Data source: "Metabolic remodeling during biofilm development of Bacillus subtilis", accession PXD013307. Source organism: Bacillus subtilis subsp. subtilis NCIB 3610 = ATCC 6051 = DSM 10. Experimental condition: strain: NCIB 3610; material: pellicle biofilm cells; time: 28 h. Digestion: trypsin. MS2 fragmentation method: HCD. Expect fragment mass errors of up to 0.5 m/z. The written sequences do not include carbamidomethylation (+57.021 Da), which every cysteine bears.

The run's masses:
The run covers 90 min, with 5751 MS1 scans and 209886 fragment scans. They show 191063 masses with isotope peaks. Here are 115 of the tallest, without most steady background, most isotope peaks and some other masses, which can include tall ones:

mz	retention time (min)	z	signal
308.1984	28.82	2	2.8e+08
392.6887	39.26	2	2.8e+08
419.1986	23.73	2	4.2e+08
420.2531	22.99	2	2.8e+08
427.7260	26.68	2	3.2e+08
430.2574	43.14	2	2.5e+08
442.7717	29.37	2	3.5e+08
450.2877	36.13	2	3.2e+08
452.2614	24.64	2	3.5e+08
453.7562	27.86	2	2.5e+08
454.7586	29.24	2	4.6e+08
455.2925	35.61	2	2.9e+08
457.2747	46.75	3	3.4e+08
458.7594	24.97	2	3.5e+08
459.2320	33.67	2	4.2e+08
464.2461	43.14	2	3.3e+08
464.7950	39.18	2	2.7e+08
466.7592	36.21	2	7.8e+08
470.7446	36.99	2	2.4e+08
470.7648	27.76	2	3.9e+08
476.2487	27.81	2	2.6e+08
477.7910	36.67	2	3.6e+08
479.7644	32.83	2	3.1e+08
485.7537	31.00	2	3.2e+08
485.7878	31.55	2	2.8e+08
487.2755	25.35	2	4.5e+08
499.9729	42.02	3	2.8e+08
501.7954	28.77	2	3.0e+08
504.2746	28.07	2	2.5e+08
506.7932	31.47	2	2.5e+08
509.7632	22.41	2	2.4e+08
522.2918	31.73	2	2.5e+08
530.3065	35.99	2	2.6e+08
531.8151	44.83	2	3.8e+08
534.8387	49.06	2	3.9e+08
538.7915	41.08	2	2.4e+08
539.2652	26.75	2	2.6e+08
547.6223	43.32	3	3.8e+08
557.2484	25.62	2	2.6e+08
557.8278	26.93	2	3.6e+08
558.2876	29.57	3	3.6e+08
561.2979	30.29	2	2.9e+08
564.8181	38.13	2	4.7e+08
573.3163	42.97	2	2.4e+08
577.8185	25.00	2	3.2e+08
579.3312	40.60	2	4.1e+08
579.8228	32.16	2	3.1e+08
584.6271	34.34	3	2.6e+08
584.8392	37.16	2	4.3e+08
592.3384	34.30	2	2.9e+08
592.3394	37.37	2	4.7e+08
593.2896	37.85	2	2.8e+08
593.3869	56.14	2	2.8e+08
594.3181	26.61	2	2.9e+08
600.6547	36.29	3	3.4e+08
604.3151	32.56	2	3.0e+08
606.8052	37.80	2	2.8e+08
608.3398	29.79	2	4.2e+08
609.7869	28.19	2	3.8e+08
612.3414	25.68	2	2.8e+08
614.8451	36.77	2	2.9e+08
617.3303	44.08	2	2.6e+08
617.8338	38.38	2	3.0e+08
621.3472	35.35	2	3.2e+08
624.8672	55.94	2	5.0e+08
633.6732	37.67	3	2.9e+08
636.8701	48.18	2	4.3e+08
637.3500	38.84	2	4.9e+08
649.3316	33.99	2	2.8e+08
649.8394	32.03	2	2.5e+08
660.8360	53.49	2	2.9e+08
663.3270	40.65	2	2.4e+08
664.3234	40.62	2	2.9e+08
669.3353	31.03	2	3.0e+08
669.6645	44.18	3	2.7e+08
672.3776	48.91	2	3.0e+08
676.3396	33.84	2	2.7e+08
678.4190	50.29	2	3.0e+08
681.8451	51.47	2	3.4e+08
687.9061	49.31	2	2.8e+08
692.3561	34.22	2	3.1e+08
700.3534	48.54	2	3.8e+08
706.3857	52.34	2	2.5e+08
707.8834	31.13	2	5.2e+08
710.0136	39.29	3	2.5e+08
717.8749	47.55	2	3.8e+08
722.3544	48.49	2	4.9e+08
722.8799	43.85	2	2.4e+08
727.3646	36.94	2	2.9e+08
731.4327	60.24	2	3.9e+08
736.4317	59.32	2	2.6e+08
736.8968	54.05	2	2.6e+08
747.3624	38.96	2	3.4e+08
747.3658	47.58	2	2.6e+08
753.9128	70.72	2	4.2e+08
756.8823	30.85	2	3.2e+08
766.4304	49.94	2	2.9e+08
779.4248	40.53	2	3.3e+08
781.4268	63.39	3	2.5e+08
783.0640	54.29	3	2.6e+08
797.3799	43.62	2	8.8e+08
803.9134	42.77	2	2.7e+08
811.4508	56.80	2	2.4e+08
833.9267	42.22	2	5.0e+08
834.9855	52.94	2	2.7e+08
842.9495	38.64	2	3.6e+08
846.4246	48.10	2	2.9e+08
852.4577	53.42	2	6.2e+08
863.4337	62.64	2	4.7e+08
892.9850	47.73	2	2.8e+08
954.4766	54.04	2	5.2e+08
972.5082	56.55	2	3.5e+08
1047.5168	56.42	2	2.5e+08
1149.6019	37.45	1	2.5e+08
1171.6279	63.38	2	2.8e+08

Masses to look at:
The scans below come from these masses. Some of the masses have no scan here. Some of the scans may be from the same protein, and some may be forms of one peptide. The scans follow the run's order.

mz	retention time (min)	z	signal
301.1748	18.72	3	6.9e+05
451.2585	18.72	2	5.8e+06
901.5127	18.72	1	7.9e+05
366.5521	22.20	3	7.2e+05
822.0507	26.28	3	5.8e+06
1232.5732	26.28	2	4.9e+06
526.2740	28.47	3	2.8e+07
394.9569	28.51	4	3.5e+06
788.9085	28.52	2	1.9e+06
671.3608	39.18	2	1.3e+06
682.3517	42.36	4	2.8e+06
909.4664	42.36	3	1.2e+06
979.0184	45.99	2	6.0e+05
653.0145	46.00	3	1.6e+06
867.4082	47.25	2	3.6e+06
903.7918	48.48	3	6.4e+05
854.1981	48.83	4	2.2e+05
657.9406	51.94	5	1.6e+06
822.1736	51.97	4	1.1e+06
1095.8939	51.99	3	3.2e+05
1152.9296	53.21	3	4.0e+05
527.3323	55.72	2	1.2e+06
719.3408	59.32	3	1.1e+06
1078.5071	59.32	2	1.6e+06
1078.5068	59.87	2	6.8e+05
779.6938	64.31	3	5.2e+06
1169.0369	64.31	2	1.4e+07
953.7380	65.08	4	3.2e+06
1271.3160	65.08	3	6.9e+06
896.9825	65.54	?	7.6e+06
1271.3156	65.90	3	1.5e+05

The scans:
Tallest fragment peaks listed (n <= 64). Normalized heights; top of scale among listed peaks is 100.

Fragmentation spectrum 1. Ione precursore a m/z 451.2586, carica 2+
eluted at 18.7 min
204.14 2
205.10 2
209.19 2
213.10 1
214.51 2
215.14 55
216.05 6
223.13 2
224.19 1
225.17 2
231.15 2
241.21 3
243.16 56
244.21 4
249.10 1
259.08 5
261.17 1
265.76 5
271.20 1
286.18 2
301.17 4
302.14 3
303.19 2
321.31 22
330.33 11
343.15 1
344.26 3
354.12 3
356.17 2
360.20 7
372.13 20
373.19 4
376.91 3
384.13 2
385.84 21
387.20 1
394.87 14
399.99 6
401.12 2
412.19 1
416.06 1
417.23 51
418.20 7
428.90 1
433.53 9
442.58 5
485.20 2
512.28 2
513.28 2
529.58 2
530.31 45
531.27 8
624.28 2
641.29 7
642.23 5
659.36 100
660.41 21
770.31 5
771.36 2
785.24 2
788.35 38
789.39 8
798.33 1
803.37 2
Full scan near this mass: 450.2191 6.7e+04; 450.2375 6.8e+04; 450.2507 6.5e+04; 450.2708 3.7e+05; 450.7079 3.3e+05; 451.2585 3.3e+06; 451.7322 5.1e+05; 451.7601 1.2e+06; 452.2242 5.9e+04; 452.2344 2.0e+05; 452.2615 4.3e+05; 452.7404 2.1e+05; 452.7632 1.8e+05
Peak annotations:
360.20 y3 +GKR
417.23 y4 +G
209.19 y4++
530.31 y5 +L
265.76 y5++
659.36 y6 +E
330.33 y6++
788.35 y7 +E
394.87 y7++
243.16 b2 +LE
372.13 b3 +E
286.18 y2-NH3
513.28 y5-NH3
641.29 y6-H2O
321.31 y6-H2O++
770.31 y7-H2O
385.84 y7-H2O++
354.12 b3-H2O
215.14 a2
344.26 a3
373.19 b3 isotope
418.20 y4 isotope
531.27 y5 isotope
660.41 y6 isotope
789.39 y7 isotope
Assignment: LEELGGKR
How sure: 99%
Source protein: Sulfite reductase [NADPH] flavoprotein alpha-component (cysJ, O32214)

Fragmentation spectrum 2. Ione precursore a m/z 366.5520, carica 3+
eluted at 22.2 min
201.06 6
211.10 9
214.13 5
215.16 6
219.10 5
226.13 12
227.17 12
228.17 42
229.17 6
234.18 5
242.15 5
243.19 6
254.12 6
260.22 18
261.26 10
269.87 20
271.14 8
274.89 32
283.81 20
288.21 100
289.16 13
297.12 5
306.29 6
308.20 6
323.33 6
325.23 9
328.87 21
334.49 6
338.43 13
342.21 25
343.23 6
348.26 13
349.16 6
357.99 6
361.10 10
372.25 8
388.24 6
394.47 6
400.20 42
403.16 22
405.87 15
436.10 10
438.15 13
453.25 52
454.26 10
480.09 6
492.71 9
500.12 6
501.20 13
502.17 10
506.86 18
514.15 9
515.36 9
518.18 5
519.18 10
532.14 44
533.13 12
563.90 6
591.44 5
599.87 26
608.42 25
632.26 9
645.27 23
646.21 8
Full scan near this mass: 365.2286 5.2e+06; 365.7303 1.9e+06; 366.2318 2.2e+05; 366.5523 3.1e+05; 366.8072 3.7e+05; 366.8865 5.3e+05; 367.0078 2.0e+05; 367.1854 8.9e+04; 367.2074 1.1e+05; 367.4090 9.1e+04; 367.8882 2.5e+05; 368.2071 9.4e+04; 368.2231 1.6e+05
Peak annotations:
288.21 y2 +LR
403.16 y3 +D
532.14 y4 +E
645.27 y5 +L
323.33 y5++
228.17 b2 +RA
325.23 b3 +P
453.25 b4 +K
283.81 b5++ +L
348.26 b6++ +E
405.87 b7++ +D
211.10 b2-NH3
297.12 a3
454.26 b4 isotope
533.13 y4 isotope
646.21 y5 isotope
Assignment: RAPKLEDLR
How sure: 99%
Source protein: Sulfite reductase [NADPH] flavoprotein alpha-component (cysJ, O32214)

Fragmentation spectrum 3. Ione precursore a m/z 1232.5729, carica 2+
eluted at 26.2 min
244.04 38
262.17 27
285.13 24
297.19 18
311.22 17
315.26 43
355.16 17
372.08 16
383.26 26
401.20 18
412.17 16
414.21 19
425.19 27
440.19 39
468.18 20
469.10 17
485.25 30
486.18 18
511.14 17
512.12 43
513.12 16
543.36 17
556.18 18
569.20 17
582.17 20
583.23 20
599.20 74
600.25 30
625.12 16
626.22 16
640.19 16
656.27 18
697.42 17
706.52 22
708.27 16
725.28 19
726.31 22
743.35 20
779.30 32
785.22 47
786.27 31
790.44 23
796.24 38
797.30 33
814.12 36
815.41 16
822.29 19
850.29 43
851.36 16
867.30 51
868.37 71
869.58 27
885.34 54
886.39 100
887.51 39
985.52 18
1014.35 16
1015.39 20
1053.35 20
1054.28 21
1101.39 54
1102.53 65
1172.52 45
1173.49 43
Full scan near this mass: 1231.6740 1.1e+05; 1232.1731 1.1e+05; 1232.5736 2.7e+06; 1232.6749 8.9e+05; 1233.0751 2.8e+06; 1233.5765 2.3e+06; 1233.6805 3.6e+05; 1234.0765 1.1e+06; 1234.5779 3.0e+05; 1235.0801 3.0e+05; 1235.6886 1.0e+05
Peak annotations:
262.17 y2 +SR
425.19 y3 +Y
512.12 y4 +S
785.22 y7 +GES
886.39 y8 +T
1014.35 y9 +Q
1101.39 y10 +S
1172.52 y11 +A
706.52 y14++ +PAA
790.44 y16++ +PA
285.13 b3 +GLN
414.21 b4 +E
485.25 b5 +A
656.27 b8 +GGG
743.35 b9 +S
885.34 b11 +AA
1053.35 b13 +PA
468.18 b5-NH3
725.28 b9-H2O
726.31 b9-NH3
796.24 b10-H2O
867.30 b11-H2O
582.17 b7-NH3 or y5-NH3
599.20 y5 or b7
513.12 y4 isotope
786.27 y7 isotope
887.51 y8 isotope
Assignment: GLNEAGGGSAAPAPAAASQTGESSYSR
How sure: 99%
Source protein: Sulfite reductase [NADPH] flavoprotein alpha-component (cysJ, O32214)

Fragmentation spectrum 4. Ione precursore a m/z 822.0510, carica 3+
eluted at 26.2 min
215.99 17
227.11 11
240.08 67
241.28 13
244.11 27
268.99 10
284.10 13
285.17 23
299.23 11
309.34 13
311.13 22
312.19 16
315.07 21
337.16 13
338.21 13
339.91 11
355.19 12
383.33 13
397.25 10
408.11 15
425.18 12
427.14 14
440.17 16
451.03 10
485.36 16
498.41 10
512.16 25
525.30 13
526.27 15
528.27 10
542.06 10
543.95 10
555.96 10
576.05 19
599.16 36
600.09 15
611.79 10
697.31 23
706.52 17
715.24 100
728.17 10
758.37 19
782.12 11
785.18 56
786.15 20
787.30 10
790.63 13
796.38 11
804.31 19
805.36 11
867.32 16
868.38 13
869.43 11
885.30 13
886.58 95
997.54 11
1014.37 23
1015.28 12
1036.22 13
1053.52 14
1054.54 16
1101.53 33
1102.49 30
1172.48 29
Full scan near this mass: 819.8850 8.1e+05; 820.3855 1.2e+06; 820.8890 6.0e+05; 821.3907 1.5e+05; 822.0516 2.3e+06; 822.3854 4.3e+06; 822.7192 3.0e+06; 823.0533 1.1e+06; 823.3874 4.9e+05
The same neutral mass as scan 3, in a different charge state and at about the same time. The peaks in common include scan 3's y4, y7, y8, y9, y10, y11, y14++ and y16++.
Peak annotations:
425.18 y3 +YSR
512.16 y4 +S
728.17 y6 +ES
785.18 y7 +G
886.58 y8 +T
1014.37 y9 +Q
1101.53 y10 +S
1172.48 y11 +A
706.52 y14++ +PAA
790.63 y16++ +PA
285.17 b3 +GLN
485.36 b5 +EA
542.06 b6 +G
885.30 b11
1053.52 b13 +PA
576.05 b14++ +P
244.11 y2-H2O
796.38 b10-H2O
867.32 b11-H2O
715.24 a9
599.16 y5 or b7
786.15 y7 isotope
1015.28 y9 isotope
Assignment: GLNEAGGGSAAPAPAAASQTGESSYSR
How sure: 99%
Source protein: Sulfite reductase [NADPH] flavoprotein alpha-component (cysJ, O32214)

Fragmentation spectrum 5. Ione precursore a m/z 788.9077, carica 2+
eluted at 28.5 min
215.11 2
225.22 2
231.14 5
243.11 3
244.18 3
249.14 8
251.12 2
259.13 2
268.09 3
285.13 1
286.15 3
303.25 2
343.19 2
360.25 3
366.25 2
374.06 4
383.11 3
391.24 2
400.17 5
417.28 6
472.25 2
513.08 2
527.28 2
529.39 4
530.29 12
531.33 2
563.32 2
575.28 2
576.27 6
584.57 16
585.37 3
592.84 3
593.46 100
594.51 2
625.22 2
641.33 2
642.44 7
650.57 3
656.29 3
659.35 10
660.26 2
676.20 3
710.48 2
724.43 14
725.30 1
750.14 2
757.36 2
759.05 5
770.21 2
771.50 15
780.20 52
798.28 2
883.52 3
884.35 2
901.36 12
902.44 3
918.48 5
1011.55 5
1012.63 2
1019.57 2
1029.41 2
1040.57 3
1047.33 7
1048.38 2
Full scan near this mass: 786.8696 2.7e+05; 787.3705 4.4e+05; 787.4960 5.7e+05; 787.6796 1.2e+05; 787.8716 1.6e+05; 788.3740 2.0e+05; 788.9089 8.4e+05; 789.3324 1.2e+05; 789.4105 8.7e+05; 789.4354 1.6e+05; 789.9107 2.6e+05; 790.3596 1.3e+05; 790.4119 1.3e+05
Relative to scan 1, this peptide measures about 675.30 Da heavier. Recurring here: that scan's y3, y4, y5 and y6. Moved by the same mass: scan 1's b2 to 918.48 (b7 here), b3 to 1047.33 (b8 here).
Peak annotations:
303.25 y2 +KR
360.25 y3 +G
417.28 y4 +G
530.29 y5 +L
659.35 y6 +E
529.39 y9++ +RLE
593.46 y10++ +Q
724.43 y12++ +FD
676.20 b5
918.48 b7 +LE
1047.33 b8 +E
286.15 y2-NH3
400.17 y4-NH3
641.33 y6-H2O
883.52 y8-H2O
1040.57 y9-NH3
584.57 y10-H2O++
259.13 b2-H2O
374.06 b3-H2O
1029.41 b8-H2O
249.14 a2
771.50 b6-H2O or y7-NH3
901.36 y8 or b7-NH3
780.20 prec-H2O++
531.33 y5 isotope
660.26 y6 isotope
1048.38 b8 isotope
Assignment: EFDQRLEELGGKR
How sure: 99%
Source protein: Sulfite reductase [NADPH] flavoprotein alpha-component (cysJ, O32214)

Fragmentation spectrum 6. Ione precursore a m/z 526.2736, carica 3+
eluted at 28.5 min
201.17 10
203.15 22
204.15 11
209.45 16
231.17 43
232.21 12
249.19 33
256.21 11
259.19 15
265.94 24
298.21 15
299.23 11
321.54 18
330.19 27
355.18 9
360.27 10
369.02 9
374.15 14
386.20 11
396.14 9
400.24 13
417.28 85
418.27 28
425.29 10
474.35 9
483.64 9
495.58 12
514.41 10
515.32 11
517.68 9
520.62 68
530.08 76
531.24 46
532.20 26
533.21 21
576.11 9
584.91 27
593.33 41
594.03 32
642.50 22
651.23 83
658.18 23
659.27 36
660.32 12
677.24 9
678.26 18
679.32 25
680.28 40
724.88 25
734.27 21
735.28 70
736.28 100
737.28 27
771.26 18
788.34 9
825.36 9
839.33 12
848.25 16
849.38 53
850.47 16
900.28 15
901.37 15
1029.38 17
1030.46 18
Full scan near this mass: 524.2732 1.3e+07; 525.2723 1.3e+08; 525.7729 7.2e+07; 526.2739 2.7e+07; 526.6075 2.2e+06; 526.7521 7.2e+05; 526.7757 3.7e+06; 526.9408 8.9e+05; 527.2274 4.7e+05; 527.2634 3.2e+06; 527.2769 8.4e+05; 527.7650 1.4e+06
Same neutral mass as scan 5, at another charge and at about the same time. The peaks in common include scan 5's y3, y4, y5, y6 and y10++.
Peak annotations:
360.27 y3 +GKR
417.28 y4 +G
530.08 y5 +L
659.27 y6 +E
330.19 y6++
788.34 y7 +E
593.33 y10++ +QRL
396.14 y10+++
651.23 y11++ +D
400.24 y4-NH3
374.15 b3-H2O
658.18 b5-H2O
515.32 b8-H2O++
249.19 a2
520.62 prec-H2O+++
418.27 y4 isotope
660.32 y6 isotope
Assignment: EFDQRLEELGGKR
How sure: 99%
Source protein: Sulfite reductase [NADPH] flavoprotein alpha-component (cysJ, O32214)

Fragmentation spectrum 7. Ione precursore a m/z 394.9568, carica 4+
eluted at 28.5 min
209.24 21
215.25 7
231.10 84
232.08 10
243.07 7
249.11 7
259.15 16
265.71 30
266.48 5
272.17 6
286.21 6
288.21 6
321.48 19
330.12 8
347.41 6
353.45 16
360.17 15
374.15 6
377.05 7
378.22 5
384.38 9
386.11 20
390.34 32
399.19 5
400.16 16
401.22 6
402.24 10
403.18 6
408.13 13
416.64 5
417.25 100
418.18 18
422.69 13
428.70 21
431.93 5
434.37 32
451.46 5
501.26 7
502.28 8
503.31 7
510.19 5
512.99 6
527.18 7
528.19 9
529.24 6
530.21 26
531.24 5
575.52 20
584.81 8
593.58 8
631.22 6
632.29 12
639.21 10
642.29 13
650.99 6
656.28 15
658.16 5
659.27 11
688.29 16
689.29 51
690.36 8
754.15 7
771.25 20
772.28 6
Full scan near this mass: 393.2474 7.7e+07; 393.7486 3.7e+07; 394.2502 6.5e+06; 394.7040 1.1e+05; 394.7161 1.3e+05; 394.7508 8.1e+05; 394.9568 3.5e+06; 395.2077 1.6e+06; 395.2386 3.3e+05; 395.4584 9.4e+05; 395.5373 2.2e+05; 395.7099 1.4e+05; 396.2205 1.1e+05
Same neutral mass as scan 6, at another charge and at about the same time. The peaks in common include scan 6's y3, y4, y5, y6, y6++ and y11++.
Peak annotations:
360.17 y3 +GKR
417.25 y4 +G
209.24 y4++
530.21 y5 +L
265.71 y5++
659.27 y6 +E
330.12 y6++
353.45 y9+++ +RLE
650.99 y11++ +DQ
434.37 y11+++
399.19 y4-H2O
400.16 y4-NH3
374.15 b3-H2O
249.11 a2
390.34 prec-H2O++++
401.22 y4-NH3 isotope
418.18 y4 isotope
531.24 y5 isotope
Assignment: EFDQRLEELGGKR
How sure: 99%
Source protein: Sulfite reductase [NADPH] flavoprotein alpha-component (cysJ, O32214)

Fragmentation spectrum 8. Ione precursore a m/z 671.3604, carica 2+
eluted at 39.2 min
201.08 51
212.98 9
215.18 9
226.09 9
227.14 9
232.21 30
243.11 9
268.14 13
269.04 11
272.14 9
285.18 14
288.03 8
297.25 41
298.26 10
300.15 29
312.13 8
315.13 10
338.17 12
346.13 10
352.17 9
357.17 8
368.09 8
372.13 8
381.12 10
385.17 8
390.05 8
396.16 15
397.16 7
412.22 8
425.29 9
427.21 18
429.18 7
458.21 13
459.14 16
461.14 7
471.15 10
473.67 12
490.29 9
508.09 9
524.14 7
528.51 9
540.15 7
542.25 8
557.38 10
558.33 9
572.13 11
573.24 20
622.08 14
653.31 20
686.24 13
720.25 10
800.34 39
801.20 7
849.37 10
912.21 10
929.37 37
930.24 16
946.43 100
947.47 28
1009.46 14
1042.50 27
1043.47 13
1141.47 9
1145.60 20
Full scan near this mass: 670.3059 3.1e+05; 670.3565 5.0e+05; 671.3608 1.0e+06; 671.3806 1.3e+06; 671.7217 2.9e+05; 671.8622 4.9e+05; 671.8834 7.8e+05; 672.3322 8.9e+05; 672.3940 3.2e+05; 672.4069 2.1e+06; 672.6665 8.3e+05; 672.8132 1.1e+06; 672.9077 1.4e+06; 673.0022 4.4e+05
Peak annotations:
232.21 y2 +GR
346.13 y3 +N
459.14 y4 +L
573.24 y5 +N
686.24 y6 +L
800.34 y7 +N
929.37 y8 +E
1042.50 y9 +L
1141.47 y10 +V
201.08 b2 +AE
300.15 b3 +V
542.25 b5 +LE
524.14 b5-H2O
272.14 a3
385.17 a4
801.20 y7 isotope
930.24 y8 isotope
1043.47 y9 isotope
Assignment: AEVLENLNLNGR
How sure: 99%
Source protein: Sulfite reductase [NADPH] flavoprotein alpha-component (cysJ, O32214)

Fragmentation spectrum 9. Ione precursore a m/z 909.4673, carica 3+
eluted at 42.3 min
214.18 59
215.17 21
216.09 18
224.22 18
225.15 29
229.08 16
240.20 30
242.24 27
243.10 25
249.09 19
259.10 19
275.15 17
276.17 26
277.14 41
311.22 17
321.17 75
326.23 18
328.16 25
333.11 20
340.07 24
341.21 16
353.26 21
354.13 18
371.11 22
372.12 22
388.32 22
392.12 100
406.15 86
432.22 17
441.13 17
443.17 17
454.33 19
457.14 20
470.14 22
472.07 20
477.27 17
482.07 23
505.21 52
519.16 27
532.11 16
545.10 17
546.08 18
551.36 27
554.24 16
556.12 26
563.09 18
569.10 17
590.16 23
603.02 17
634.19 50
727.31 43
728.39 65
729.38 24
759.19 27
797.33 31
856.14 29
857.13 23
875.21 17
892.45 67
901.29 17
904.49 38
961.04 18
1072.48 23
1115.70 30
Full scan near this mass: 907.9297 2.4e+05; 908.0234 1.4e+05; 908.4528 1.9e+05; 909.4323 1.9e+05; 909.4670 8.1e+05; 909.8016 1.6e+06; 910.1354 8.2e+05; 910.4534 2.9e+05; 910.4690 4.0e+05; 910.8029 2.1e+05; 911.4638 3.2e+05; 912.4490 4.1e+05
Peak annotations:
275.15 y2 +KK
388.32 y3 +L
727.31 y6 +PNQ
603.02 y10++
242.24 b2 +QL
371.11 b3 +E
224.22 b2-H2O
225.15 b2-NH3
353.26 b3-H2O
214.18 a2
Assignment: QLEQSGFQVTVSSMSDFKPNQLKK
How sure: 90%
Source protein: Sulfite reductase [NADPH] flavoprotein alpha-component (cysJ, O32214)

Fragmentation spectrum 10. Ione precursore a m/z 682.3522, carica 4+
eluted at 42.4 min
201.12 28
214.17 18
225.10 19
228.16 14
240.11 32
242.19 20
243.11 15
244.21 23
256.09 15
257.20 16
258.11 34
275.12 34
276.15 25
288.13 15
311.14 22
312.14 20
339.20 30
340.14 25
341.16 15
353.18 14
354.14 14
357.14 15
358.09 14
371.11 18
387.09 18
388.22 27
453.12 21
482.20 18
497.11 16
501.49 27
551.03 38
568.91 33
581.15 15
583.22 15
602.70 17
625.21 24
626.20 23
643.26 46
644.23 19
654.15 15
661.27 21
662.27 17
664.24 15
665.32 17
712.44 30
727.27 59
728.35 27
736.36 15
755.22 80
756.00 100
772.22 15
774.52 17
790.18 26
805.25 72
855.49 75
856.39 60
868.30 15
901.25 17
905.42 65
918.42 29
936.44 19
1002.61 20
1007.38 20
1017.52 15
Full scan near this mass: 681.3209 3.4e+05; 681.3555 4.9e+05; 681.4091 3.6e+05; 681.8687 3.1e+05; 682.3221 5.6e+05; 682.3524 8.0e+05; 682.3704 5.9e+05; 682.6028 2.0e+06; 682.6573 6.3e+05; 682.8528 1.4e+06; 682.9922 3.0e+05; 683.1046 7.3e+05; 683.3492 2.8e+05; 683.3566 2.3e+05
The same neutral mass as scan 9, in a different charge state and at about the same time. The peaks in common include that scan's b2, b3, y2, y3 and y6.
Peak annotations:
275.12 y2 +KK
388.22 y3 +L
727.27 y6 +PNQ
855.49 y7 +K
1002.61 y8 +F
755.22 y13++
905.42 y16++ +VTV
242.19 b2 +QL
371.11 b3 +E
643.26 b6 +QSG
918.42 b8 +FQ
1017.52 b9 +V
936.44 b17++
225.10 b2-NH3
482.20 b4-NH3
625.21 b6-H2O
214.17 a2
805.25 b15++ or y14++
644.23 b6 isotope
728.35 y6 isotope
Assignment: QLEQSGFQVTVSSMSDFKPNQLKK
How sure: 99%
Source protein: Sulfite reductase [NADPH] flavoprotein alpha-component (cysJ, O32214)

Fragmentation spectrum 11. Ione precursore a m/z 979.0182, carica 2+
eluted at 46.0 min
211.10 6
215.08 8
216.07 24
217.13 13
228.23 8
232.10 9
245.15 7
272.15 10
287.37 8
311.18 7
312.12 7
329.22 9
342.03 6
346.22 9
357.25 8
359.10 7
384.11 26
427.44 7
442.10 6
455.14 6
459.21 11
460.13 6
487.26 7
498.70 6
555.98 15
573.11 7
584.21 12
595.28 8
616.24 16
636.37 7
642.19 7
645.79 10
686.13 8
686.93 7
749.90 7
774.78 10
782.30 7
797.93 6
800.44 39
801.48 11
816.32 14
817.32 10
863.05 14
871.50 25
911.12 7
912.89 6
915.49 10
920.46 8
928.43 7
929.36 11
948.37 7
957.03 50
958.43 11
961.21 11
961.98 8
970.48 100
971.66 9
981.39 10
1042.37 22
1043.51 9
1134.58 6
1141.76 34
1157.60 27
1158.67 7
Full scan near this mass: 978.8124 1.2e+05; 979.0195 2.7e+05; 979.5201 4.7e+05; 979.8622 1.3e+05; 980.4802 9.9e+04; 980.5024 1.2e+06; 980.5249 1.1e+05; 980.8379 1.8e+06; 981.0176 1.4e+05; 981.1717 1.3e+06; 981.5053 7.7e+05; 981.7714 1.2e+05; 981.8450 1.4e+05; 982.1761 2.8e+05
Against scan 8, the neutral mass is about 615.32 Da heavier. The peaks in common include that scan's y3, y4, y5, y6, y7, y8, y9 and y10. Moved by the same mass: that scan's b2 to 816.32 (b7 here), b3 to 915.49 (b8 here), b5 to 1157.60 (b10 here).
Peak annotations:
232.10 y2 +GR
346.22 y3 +N
459.21 y4 +L
573.11 y5 +N
686.13 y6 +L
800.44 y7 +N
929.36 y8 +E
1042.37 y9 +L
1141.76 y10 +V
871.50 y15++
928.43 y16++ +N
216.07 b2 +TN
616.24 b5 +PFR
816.32 b7 +AE
915.49 b8 +V
1157.60 b10 +LE
215.08 y2-NH3
782.30 y7-H2O
801.48 y7 isotope
1043.51 y9 isotope
1158.67 b10 isotope
Assignment: TNPFRAEVLENLNLNGR
How sure: 99%
Source protein: Sulfite reductase [NADPH] flavoprotein alpha-component (cysJ, O32214)

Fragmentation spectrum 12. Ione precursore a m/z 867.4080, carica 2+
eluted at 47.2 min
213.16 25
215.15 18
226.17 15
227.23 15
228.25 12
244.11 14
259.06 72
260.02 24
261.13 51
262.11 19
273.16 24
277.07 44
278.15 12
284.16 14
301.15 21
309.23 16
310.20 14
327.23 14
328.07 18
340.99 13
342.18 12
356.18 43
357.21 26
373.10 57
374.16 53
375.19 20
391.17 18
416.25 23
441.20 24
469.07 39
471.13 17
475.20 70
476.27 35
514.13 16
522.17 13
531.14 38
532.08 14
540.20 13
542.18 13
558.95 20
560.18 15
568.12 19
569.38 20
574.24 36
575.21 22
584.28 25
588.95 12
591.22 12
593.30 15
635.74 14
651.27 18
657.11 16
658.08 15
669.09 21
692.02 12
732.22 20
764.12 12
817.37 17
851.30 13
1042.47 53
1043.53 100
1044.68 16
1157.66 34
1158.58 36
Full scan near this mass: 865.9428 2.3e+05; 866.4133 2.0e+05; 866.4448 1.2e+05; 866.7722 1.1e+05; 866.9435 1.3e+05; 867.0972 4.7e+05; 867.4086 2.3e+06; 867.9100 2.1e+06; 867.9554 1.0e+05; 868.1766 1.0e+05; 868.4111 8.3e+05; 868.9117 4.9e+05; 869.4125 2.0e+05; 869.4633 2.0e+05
Peak annotations:
261.13 y2 +NK
475.20 y4 +TL
574.24 y5 +V
1042.47 y9
1157.66 y10 +D
277.07 b2 +EM[Oxidation]
391.17 b3 +N
692.02 b5 +WD
356.18 y3-H2O
259.06 b2-H2O
373.10 b3-H2O
Assignment: EM[Oxidation]NWDPEEIVTLNK
How sure: 99%
Source protein: Sulfite reductase [NADPH] flavoprotein alpha-component (cysJ, O32214)

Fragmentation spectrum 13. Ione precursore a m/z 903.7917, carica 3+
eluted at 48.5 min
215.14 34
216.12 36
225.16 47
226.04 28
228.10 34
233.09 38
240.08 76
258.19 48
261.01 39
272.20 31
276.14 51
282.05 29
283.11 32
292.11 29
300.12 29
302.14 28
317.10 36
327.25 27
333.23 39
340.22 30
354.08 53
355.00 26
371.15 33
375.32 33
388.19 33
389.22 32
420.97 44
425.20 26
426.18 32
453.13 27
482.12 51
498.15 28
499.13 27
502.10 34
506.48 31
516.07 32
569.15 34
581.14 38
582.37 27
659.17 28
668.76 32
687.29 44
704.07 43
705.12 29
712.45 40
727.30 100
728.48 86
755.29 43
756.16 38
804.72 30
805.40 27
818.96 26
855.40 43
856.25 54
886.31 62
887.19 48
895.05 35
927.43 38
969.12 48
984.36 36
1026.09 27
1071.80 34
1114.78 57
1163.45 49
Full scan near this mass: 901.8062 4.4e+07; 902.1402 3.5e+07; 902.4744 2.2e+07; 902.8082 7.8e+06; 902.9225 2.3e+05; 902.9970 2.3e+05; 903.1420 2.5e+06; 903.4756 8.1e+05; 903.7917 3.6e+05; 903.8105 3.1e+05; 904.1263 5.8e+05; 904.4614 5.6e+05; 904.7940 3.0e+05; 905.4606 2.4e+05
Compared with scan 10, this peptide measures about 17.03 Da lighter. Recurring here: scan 10's y3, y6 and y13++. Moved by the same mass: scan 10's b2 to 225.16, b3 to 354.08.
Peak annotations:
388.19 y3 +LKK
516.07 y4 +Q
727.30 y6 +PN
755.29 y13++
804.72 y14++ +V
969.12 y17++ +QVT
1114.78 y20++ +SGF
225.16 b2 +[Gln->pyro-Glu]-QL
354.08 b3 +E
482.12 b4 +Q
569.15 b5 +S
498.15 y4-H2O or y13-H2O+++
855.40 y7 or y15++
Assignment: [Gln->pyro-Glu]-QLEQSGFQVTVSSMSDFKPNQLKK
How sure: 99%
Source protein: Sulfite reductase [NADPH] flavoprotein alpha-component (cysJ, O32214)

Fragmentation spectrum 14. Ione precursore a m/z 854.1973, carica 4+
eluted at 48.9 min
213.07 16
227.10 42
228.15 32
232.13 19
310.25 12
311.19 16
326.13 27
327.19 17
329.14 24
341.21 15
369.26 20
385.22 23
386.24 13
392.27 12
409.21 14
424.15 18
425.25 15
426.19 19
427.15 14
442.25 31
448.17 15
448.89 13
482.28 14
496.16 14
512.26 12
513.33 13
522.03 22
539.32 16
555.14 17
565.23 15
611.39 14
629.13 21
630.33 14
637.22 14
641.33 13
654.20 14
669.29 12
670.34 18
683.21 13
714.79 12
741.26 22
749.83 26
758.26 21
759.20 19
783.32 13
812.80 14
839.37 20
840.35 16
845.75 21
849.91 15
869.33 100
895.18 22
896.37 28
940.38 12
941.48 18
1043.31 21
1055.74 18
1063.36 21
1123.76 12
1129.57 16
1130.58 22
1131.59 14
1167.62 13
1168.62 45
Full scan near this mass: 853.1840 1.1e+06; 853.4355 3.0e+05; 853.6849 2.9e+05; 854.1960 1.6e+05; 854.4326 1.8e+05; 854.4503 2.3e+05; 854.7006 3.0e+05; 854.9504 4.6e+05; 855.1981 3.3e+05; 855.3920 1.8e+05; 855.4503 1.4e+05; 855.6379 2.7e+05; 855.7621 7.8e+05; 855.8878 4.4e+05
Peak annotations:
232.13 y2 +GR
369.26 y3 +H
482.28 y4 +L
629.13 y5 +F
758.26 y6 +E
895.18 y7 +H
1129.57 y9 +SF
869.33 y15++
1123.76 y20++
329.14 b3 +KVT
669.29 b6 +NLL
1168.62 b11
741.26 y6-NH3
311.19 b3-H2O
426.19 b4-NH3
539.32 b5-NH3
849.91 prec-H2O++++
Assignment: KVTNLLIVVSTHGEGEPPDNALSFHEFLHGR
How sure: 99%
Source protein: Sulfite reductase [NADPH] flavoprotein alpha-component (cysJ, O32214)

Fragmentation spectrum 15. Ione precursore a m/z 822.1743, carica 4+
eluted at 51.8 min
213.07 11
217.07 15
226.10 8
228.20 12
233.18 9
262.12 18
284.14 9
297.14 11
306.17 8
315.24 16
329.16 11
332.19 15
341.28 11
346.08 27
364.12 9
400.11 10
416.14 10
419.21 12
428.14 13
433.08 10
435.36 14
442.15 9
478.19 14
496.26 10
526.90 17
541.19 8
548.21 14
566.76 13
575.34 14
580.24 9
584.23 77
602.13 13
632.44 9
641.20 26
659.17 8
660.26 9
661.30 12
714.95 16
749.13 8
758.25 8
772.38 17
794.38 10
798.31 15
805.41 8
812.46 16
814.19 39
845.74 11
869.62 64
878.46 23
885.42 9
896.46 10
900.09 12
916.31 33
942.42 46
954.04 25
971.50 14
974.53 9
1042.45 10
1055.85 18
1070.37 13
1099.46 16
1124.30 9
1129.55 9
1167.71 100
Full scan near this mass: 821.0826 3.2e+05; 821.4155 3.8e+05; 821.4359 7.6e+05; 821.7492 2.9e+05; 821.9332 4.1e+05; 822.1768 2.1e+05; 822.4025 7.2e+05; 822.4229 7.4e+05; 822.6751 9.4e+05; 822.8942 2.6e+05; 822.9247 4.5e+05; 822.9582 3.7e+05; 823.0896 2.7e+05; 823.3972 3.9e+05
Compared with scan 14, the neutral mass is about 128.09 Da lighter. Shared peaks include scan 14's y6 and y9. Moved by the same mass: scan 14's b6 to 541.19 (b5 here).
Peak annotations:
758.25 y6
1042.45 y8 +FH
1129.55 y9 +S
315.24 b3 +VTN
428.14 b4 +L
541.19 b5 +L
297.14 b3-H2O
878.46 y7-NH3 or y24+++
Assignment: VTNLLIVVSTHGEGEPPDNALSFHEFLHGR
How sure: 90%
Source protein: Sulfite reductase [NADPH] flavoprotein alpha-component (cysJ, O32214)

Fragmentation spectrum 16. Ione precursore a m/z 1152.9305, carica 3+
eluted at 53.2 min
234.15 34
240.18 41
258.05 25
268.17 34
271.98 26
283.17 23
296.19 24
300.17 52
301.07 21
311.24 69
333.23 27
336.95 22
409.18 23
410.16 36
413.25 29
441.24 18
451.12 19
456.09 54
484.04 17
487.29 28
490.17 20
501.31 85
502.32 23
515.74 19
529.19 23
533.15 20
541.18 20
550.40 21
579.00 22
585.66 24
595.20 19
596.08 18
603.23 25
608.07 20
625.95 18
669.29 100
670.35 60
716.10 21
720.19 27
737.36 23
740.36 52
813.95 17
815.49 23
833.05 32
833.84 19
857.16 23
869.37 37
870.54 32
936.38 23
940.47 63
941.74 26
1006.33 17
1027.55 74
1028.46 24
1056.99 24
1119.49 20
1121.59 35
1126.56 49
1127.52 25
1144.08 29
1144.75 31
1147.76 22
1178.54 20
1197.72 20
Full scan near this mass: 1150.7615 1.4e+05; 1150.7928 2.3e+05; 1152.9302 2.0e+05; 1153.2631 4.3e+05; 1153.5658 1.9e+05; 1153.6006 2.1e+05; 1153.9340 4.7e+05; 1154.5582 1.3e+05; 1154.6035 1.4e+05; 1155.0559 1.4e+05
Peak annotations:
234.15 y2 +SK
333.23 y3 +V
501.31 y5 +PA
669.29 y7 +PA
740.36 y8 +A
869.37 y9 +E
940.47 y10 +A
1027.55 y11 +S
1126.56 y12 +V
1197.72 y13 +A
300.17 b2 +IW
413.25 b3 +L
720.19 b6 +SGY
1119.49 b10
815.49 b7-H2O
1121.59 b23-H2O++
1178.54 a11
502.32 y5 isotope
1028.46 y11 isotope
1127.52 y12 isotope
Assignment: IWLSGYLSAQSVSAQEAAGTPAAAVSAEAPAPAVSK
How sure: 90%
Source protein: Sulfite reductase [NADPH] flavoprotein alpha-component (cysJ, O32214)

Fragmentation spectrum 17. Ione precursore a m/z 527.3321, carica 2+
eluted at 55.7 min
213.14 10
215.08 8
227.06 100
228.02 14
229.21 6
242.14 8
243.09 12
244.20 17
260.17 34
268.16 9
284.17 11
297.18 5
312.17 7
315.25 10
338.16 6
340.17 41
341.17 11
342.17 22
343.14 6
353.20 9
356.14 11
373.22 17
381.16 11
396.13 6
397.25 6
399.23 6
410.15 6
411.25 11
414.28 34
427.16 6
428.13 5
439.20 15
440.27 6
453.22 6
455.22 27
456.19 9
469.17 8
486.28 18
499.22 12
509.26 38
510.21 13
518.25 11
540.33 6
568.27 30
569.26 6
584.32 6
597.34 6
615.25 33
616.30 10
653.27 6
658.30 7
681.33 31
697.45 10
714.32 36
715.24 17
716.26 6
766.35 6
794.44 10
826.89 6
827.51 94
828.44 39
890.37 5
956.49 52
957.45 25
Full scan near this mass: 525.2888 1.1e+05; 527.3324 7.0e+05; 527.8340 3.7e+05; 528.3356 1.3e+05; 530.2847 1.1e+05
Peak annotations:
260.17 y2 +LK
373.22 y3 +L
486.28 y4 +L
615.25 y5 +E
714.32 y6 +V
827.51 y7 +L
414.28 y7++
956.49 y8 +E
227.06 b2 +PE
340.17 b3 +L
439.20 b4 +V
568.27 b5 +E
681.33 b6 +L
794.44 b7 +L
242.14 y2-H2O
243.09 y2-NH3
356.14 y3-NH3
597.34 y5-H2O
697.45 y6-NH3
312.17 a3
411.25 a4
540.33 a5
518.25 prec-H2O++
440.27 b4 isotope
569.26 b5 isotope
616.30 y5 isotope
715.24 y6 isotope
828.44 y7 isotope
957.45 y8 isotope
Assignment: PELVELLLK
How sure: 99%
Source protein: Sulfite reductase [NADPH] flavoprotein alpha-component (cysJ, O32214)

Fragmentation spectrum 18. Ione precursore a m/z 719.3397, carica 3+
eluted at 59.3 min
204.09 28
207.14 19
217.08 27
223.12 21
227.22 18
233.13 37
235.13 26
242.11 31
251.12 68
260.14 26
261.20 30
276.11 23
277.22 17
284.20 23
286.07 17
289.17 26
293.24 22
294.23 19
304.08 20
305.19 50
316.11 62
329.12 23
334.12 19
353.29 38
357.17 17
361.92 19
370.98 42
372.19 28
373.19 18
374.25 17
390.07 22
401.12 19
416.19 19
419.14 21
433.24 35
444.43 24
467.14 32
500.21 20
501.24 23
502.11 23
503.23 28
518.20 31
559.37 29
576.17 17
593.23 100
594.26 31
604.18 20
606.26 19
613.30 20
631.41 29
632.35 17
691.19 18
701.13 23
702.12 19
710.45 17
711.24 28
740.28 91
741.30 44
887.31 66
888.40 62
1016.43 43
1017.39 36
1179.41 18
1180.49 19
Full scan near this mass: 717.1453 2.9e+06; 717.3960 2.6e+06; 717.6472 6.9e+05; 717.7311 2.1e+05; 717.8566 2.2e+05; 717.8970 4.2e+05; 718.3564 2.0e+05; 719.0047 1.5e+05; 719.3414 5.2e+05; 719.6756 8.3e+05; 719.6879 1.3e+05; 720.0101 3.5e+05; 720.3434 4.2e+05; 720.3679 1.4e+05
Peak annotations:
204.09 y2 +GK
305.19 y3 +T
433.24 y4 +Q
593.23 y5 +C
740.28 y6 +F
887.31 y7 +F
1016.43 y8 +E
1179.41 y9 +Y
235.13 b2 +FS
334.12 b3 +V
518.20 b5 +LA
631.41 b6 +L
416.19 y4-NH3
576.17 y5-NH3
500.21 b5-H2O
613.30 b6-H2O
207.14 a2
217.08 b2-H2O or y4++
594.26 y5 isotope
741.30 y6 isotope
Assignment: FSVLALGDSSYEFFCQTGK
How sure: 99%
Source protein: Sulfite reductase [NADPH] flavoprotein alpha-component (cysJ, O32214)

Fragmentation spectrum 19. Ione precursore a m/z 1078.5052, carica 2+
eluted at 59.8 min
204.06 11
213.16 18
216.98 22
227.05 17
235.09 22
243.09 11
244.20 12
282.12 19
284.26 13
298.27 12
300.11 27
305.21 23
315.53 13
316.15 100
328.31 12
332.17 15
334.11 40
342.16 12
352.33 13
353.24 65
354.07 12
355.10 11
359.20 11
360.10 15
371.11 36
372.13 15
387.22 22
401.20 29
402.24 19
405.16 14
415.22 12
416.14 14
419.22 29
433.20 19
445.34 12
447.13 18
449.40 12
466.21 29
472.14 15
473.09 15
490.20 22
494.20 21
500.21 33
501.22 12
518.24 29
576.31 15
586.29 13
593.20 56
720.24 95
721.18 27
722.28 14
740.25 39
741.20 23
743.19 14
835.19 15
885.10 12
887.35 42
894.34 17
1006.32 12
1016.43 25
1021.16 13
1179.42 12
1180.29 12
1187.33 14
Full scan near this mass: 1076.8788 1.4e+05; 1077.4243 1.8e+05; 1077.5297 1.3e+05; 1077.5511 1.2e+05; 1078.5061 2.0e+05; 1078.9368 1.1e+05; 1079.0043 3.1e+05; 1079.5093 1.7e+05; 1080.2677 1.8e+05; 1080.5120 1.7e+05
Same neutral mass as scan 18, at another charge. Recurring here: that scan's y2, y3, y4, y5, y6, y7, y8 and y9.
Peak annotations:
204.06 y2 +GK
305.21 y3 +T
433.20 y4 +Q
593.20 y5 +C
740.25 y6 +F
887.35 y7 +F
1016.43 y8 +E
1179.42 y9 +Y
235.09 b2 +FS
334.11 b3 +V
447.13 b4 +L
518.24 b5 +A
415.22 y4-H2O
416.14 y4-NH3
216.98 b2-H2O
316.15 b3-H2O
500.21 b5-H2O
419.22 a4
490.20 a5
501.22 b5-H2O isotope
741.20 y6 isotope
Assignment: FSVLALGDSSYEFFCQTGK
How sure: 99%
Source protein: Sulfite reductase [NADPH] flavoprotein alpha-component (cysJ, O32214)

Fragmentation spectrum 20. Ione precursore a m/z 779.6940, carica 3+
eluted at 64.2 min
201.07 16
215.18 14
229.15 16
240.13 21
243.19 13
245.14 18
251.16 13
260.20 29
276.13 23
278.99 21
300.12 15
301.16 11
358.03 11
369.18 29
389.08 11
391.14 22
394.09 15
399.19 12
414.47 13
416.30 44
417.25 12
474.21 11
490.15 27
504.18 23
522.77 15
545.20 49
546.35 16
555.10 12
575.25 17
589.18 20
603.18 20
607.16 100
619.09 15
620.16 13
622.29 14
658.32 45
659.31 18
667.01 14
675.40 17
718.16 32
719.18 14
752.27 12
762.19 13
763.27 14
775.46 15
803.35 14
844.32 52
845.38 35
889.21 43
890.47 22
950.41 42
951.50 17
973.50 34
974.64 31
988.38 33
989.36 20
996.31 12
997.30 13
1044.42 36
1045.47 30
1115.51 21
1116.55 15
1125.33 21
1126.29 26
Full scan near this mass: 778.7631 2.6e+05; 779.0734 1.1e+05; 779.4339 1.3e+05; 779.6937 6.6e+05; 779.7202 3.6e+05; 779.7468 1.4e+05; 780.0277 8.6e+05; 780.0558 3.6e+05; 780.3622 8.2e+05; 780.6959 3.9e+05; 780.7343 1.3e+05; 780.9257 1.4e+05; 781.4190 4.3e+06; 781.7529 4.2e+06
Peak annotations:
260.20 y2 +LK
416.30 y4 +GV
545.20 y5 +E
658.32 y6 +L
844.32 y7 +W
973.50 y8 +E
1044.42 y9 +A
522.77 y9++
1115.51 y10 +A
607.16 y11++ +P
215.18 b2 +VD
490.15 b4 +CD
603.18 b5 +L
718.16 b6 +D
996.31 b8 +YD
1125.33 b9 +E
399.19 y4-NH3
417.25 y4 isotope
546.35 y5 isotope
659.31 y6 isotope
719.18 b6 isotope
845.38 y7 isotope
1045.47 y9 isotope
1116.55 y10 isotope
Assignment: VDCDLDYDEPAAEWLEGVLK
How sure: 99%
Source protein: Sulfite reductase [NADPH] flavoprotein alpha-component (cysJ, O32214)

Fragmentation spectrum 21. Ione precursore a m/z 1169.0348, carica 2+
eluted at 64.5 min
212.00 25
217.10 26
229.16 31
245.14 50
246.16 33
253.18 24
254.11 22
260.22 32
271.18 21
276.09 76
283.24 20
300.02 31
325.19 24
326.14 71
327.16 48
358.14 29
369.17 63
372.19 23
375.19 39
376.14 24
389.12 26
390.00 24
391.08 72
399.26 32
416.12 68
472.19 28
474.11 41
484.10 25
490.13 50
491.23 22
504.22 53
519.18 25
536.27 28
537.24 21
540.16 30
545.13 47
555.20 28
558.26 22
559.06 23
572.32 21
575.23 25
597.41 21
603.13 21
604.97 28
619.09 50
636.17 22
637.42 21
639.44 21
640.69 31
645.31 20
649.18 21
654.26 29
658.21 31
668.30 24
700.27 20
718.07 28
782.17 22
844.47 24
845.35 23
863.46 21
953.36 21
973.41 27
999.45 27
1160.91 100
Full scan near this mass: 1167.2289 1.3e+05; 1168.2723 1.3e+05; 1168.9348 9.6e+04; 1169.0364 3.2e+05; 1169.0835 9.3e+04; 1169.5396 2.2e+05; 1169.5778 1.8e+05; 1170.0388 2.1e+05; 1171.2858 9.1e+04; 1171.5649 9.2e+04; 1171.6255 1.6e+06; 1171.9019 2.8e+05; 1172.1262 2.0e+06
The same neutral mass as scan 20, in a different charge state and at about the same time. Shared peaks include scan 20's b5, b6, y2, y4, y5, y6, y7 and y8.
Peak annotations:
260.22 y2 +LK
416.12 y4 +GV
545.13 y5 +E
658.21 y6 +L
844.47 y7 +W
973.41 y8 +E
558.26 y10++ +AA
375.19 b3 +VDC
490.13 b4 +D
603.13 b5 +L
718.07 b6 +D
472.19 b4-H2O
700.27 b6-H2O
575.23 a5
491.23 b4 isotope
Assignment: VDCDLDYDEPAAEWLEGVLK
How sure: 99%
Source protein: Sulfite reductase [NADPH] flavoprotein alpha-component (cysJ, O32214)

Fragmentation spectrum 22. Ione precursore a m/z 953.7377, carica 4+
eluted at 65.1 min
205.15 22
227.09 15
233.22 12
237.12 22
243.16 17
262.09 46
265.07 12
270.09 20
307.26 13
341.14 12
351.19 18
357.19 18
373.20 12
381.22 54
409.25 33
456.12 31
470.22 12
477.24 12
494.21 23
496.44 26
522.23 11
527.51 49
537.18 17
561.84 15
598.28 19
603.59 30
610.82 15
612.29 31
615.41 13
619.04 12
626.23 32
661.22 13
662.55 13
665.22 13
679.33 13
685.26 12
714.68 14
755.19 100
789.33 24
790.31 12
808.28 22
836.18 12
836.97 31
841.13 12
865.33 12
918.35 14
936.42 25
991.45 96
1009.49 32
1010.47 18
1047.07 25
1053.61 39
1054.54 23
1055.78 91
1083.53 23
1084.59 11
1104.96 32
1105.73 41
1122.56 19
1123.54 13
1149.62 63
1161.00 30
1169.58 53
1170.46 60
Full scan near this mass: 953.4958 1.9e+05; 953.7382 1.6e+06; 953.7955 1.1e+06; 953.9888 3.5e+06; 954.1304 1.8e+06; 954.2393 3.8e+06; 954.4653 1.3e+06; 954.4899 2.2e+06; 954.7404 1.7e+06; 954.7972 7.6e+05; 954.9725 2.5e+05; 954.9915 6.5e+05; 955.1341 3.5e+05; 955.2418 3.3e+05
Peak annotations:
373.20 y3 +LLK
615.41 y5 +EL
1053.61 y9
527.51 y9++
755.19 y13++
237.12 b2 +HV
679.33 b6
808.28 b7 +E
865.33 b8 +G
1009.49 b10 +SG
1122.56 b11 +L
561.84 b11++
612.29 b12++ +T
936.42 b18++
243.16 y2-NH3
991.45 b10-H2O
1010.47 b10 isotope
1054.54 y9 isotope
1123.54 b11 isotope
Assignment: HVELSLEGSGLTYEPGDSLGVYPENDPELVELLLK
How sure: 90%
Source protein: Sulfite reductase [NADPH] flavoprotein alpha-component (cysJ, O32214)

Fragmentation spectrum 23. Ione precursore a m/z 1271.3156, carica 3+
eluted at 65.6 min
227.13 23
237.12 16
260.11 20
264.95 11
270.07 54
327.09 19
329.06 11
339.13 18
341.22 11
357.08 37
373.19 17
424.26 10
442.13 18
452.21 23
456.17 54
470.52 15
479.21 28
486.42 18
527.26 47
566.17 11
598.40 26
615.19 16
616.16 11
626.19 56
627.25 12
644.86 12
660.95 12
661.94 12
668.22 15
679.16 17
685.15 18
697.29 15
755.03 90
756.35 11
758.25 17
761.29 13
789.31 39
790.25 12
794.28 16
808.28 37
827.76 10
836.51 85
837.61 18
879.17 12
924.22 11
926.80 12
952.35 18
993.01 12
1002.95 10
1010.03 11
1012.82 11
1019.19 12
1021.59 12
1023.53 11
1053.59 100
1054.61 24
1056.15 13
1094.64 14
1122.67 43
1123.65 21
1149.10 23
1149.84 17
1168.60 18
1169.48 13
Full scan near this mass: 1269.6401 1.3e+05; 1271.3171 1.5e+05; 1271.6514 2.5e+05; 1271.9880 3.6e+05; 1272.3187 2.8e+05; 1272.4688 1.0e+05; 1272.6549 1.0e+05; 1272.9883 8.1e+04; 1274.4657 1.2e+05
The same neutral mass as scan 22, in a different charge state. Recurring here: that scan's b2, b7, b11, y3, y9, y9++ and y13++.
Peak annotations:
260.11 y2 +LK
373.19 y3 +L
486.42 y4 +L
1053.59 y9
527.26 y9++
1168.60 y10 +D
755.03 y13++ +PEN
836.51 y14++ +Y
1149.10 y21++
237.12 b2 +HV
479.21 b4 +EL
566.17 b5 +S
808.28 b7 +LE
952.35 b9 +GS
1122.67 b11 +GL
993.01 b19++
1021.59 b20++ +G
1054.61 y9 isotope
1123.65 b11 isotope
1169.48 y10 isotope
Assignment: HVELSLEGSGLTYEPGDSLGVYPENDPELVELLLK
How sure: 99%
Source protein: Sulfite reductase [NADPH] flavoprotein alpha-component (cysJ, O32214)

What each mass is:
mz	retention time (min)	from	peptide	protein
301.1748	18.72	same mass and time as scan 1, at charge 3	LEELGGKR	cysJ
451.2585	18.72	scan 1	LEELGGKR	cysJ
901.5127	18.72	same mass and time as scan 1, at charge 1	LEELGGKR	cysJ
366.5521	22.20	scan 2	RAPKLEDLR	cysJ
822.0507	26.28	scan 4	GLNEAGGGSAAPAPAAASQTGESSYSR	cysJ
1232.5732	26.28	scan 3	GLNEAGGGSAAPAPAAASQTGESSYSR	cysJ
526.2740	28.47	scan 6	EFDQRLEELGGKR	cysJ
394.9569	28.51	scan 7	EFDQRLEELGGKR	cysJ
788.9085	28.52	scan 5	EFDQRLEELGGKR	cysJ
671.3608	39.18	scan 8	AEVLENLNLNGR	cysJ
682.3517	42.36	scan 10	QLEQSGFQVTVSSMSDFKPNQLKK	cysJ
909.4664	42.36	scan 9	QLEQSGFQVTVSSMSDFKPNQLKK	cysJ
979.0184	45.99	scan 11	TNPFRAEVLENLNLNGR	cysJ
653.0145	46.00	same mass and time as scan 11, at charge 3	TNPFRAEVLENLNLNGR	cysJ
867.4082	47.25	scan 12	EM[Oxidation]NWDPEEIVTLNK	cysJ
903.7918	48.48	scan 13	[Gln->pyro-Glu]-QLEQSGFQVTVSSMSDFKPNQLKK	cysJ
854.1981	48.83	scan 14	KVTNLLIVVSTHGEGEPPDNALSFHEFLHGR	cysJ
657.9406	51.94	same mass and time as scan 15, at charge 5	VTNLLIVVSTHGEGEPPDNALSFHEFLHGR	cysJ
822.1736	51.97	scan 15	VTNLLIVVSTHGEGEPPDNALSFHEFLHGR	cysJ
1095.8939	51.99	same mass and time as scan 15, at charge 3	VTNLLIVVSTHGEGEPPDNALSFHEFLHGR	cysJ
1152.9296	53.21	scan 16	IWLSGYLSAQSVSAQEAAGTPAAAVSAEAPAPAVSK	cysJ
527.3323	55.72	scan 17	PELVELLLK	cysJ
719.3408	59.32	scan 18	FSVLALGDSSYEFFCQTGK	cysJ
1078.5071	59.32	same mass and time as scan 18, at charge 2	FSVLALGDSSYEFFCQTGK	cysJ
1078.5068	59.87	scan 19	FSVLALGDSSYEFFCQTGK	cysJ
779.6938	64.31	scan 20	VDCDLDYDEPAAEWLEGVLK	cysJ
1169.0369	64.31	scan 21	VDCDLDYDEPAAEWLEGVLK	cysJ
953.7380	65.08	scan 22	HVELSLEGSGLTYEPGDSLGVYPENDPELVELLLK	cysJ
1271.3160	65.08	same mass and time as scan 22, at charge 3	HVELSLEGSGLTYEPGDSLGVYPENDPELVELLLK	cysJ
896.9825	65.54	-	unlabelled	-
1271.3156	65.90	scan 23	HVELSLEGSGLTYEPGDSLGVYPENDPELVELLLK	cysJ

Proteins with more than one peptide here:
- Scans 1, 2, 3, 4, 5, 6, 7, 8, 9, 10, 11, 12, 13, 14, 15, 16, 17, 18, 19, 20, 21, 22 and 23: 15 peptides of Sulfite reductase [NADPH] flavoprotein alpha-component (cysJ, O32214). These scans cover residues 31-66, 89-183, 188-251 and 259-307 of its 605 residues.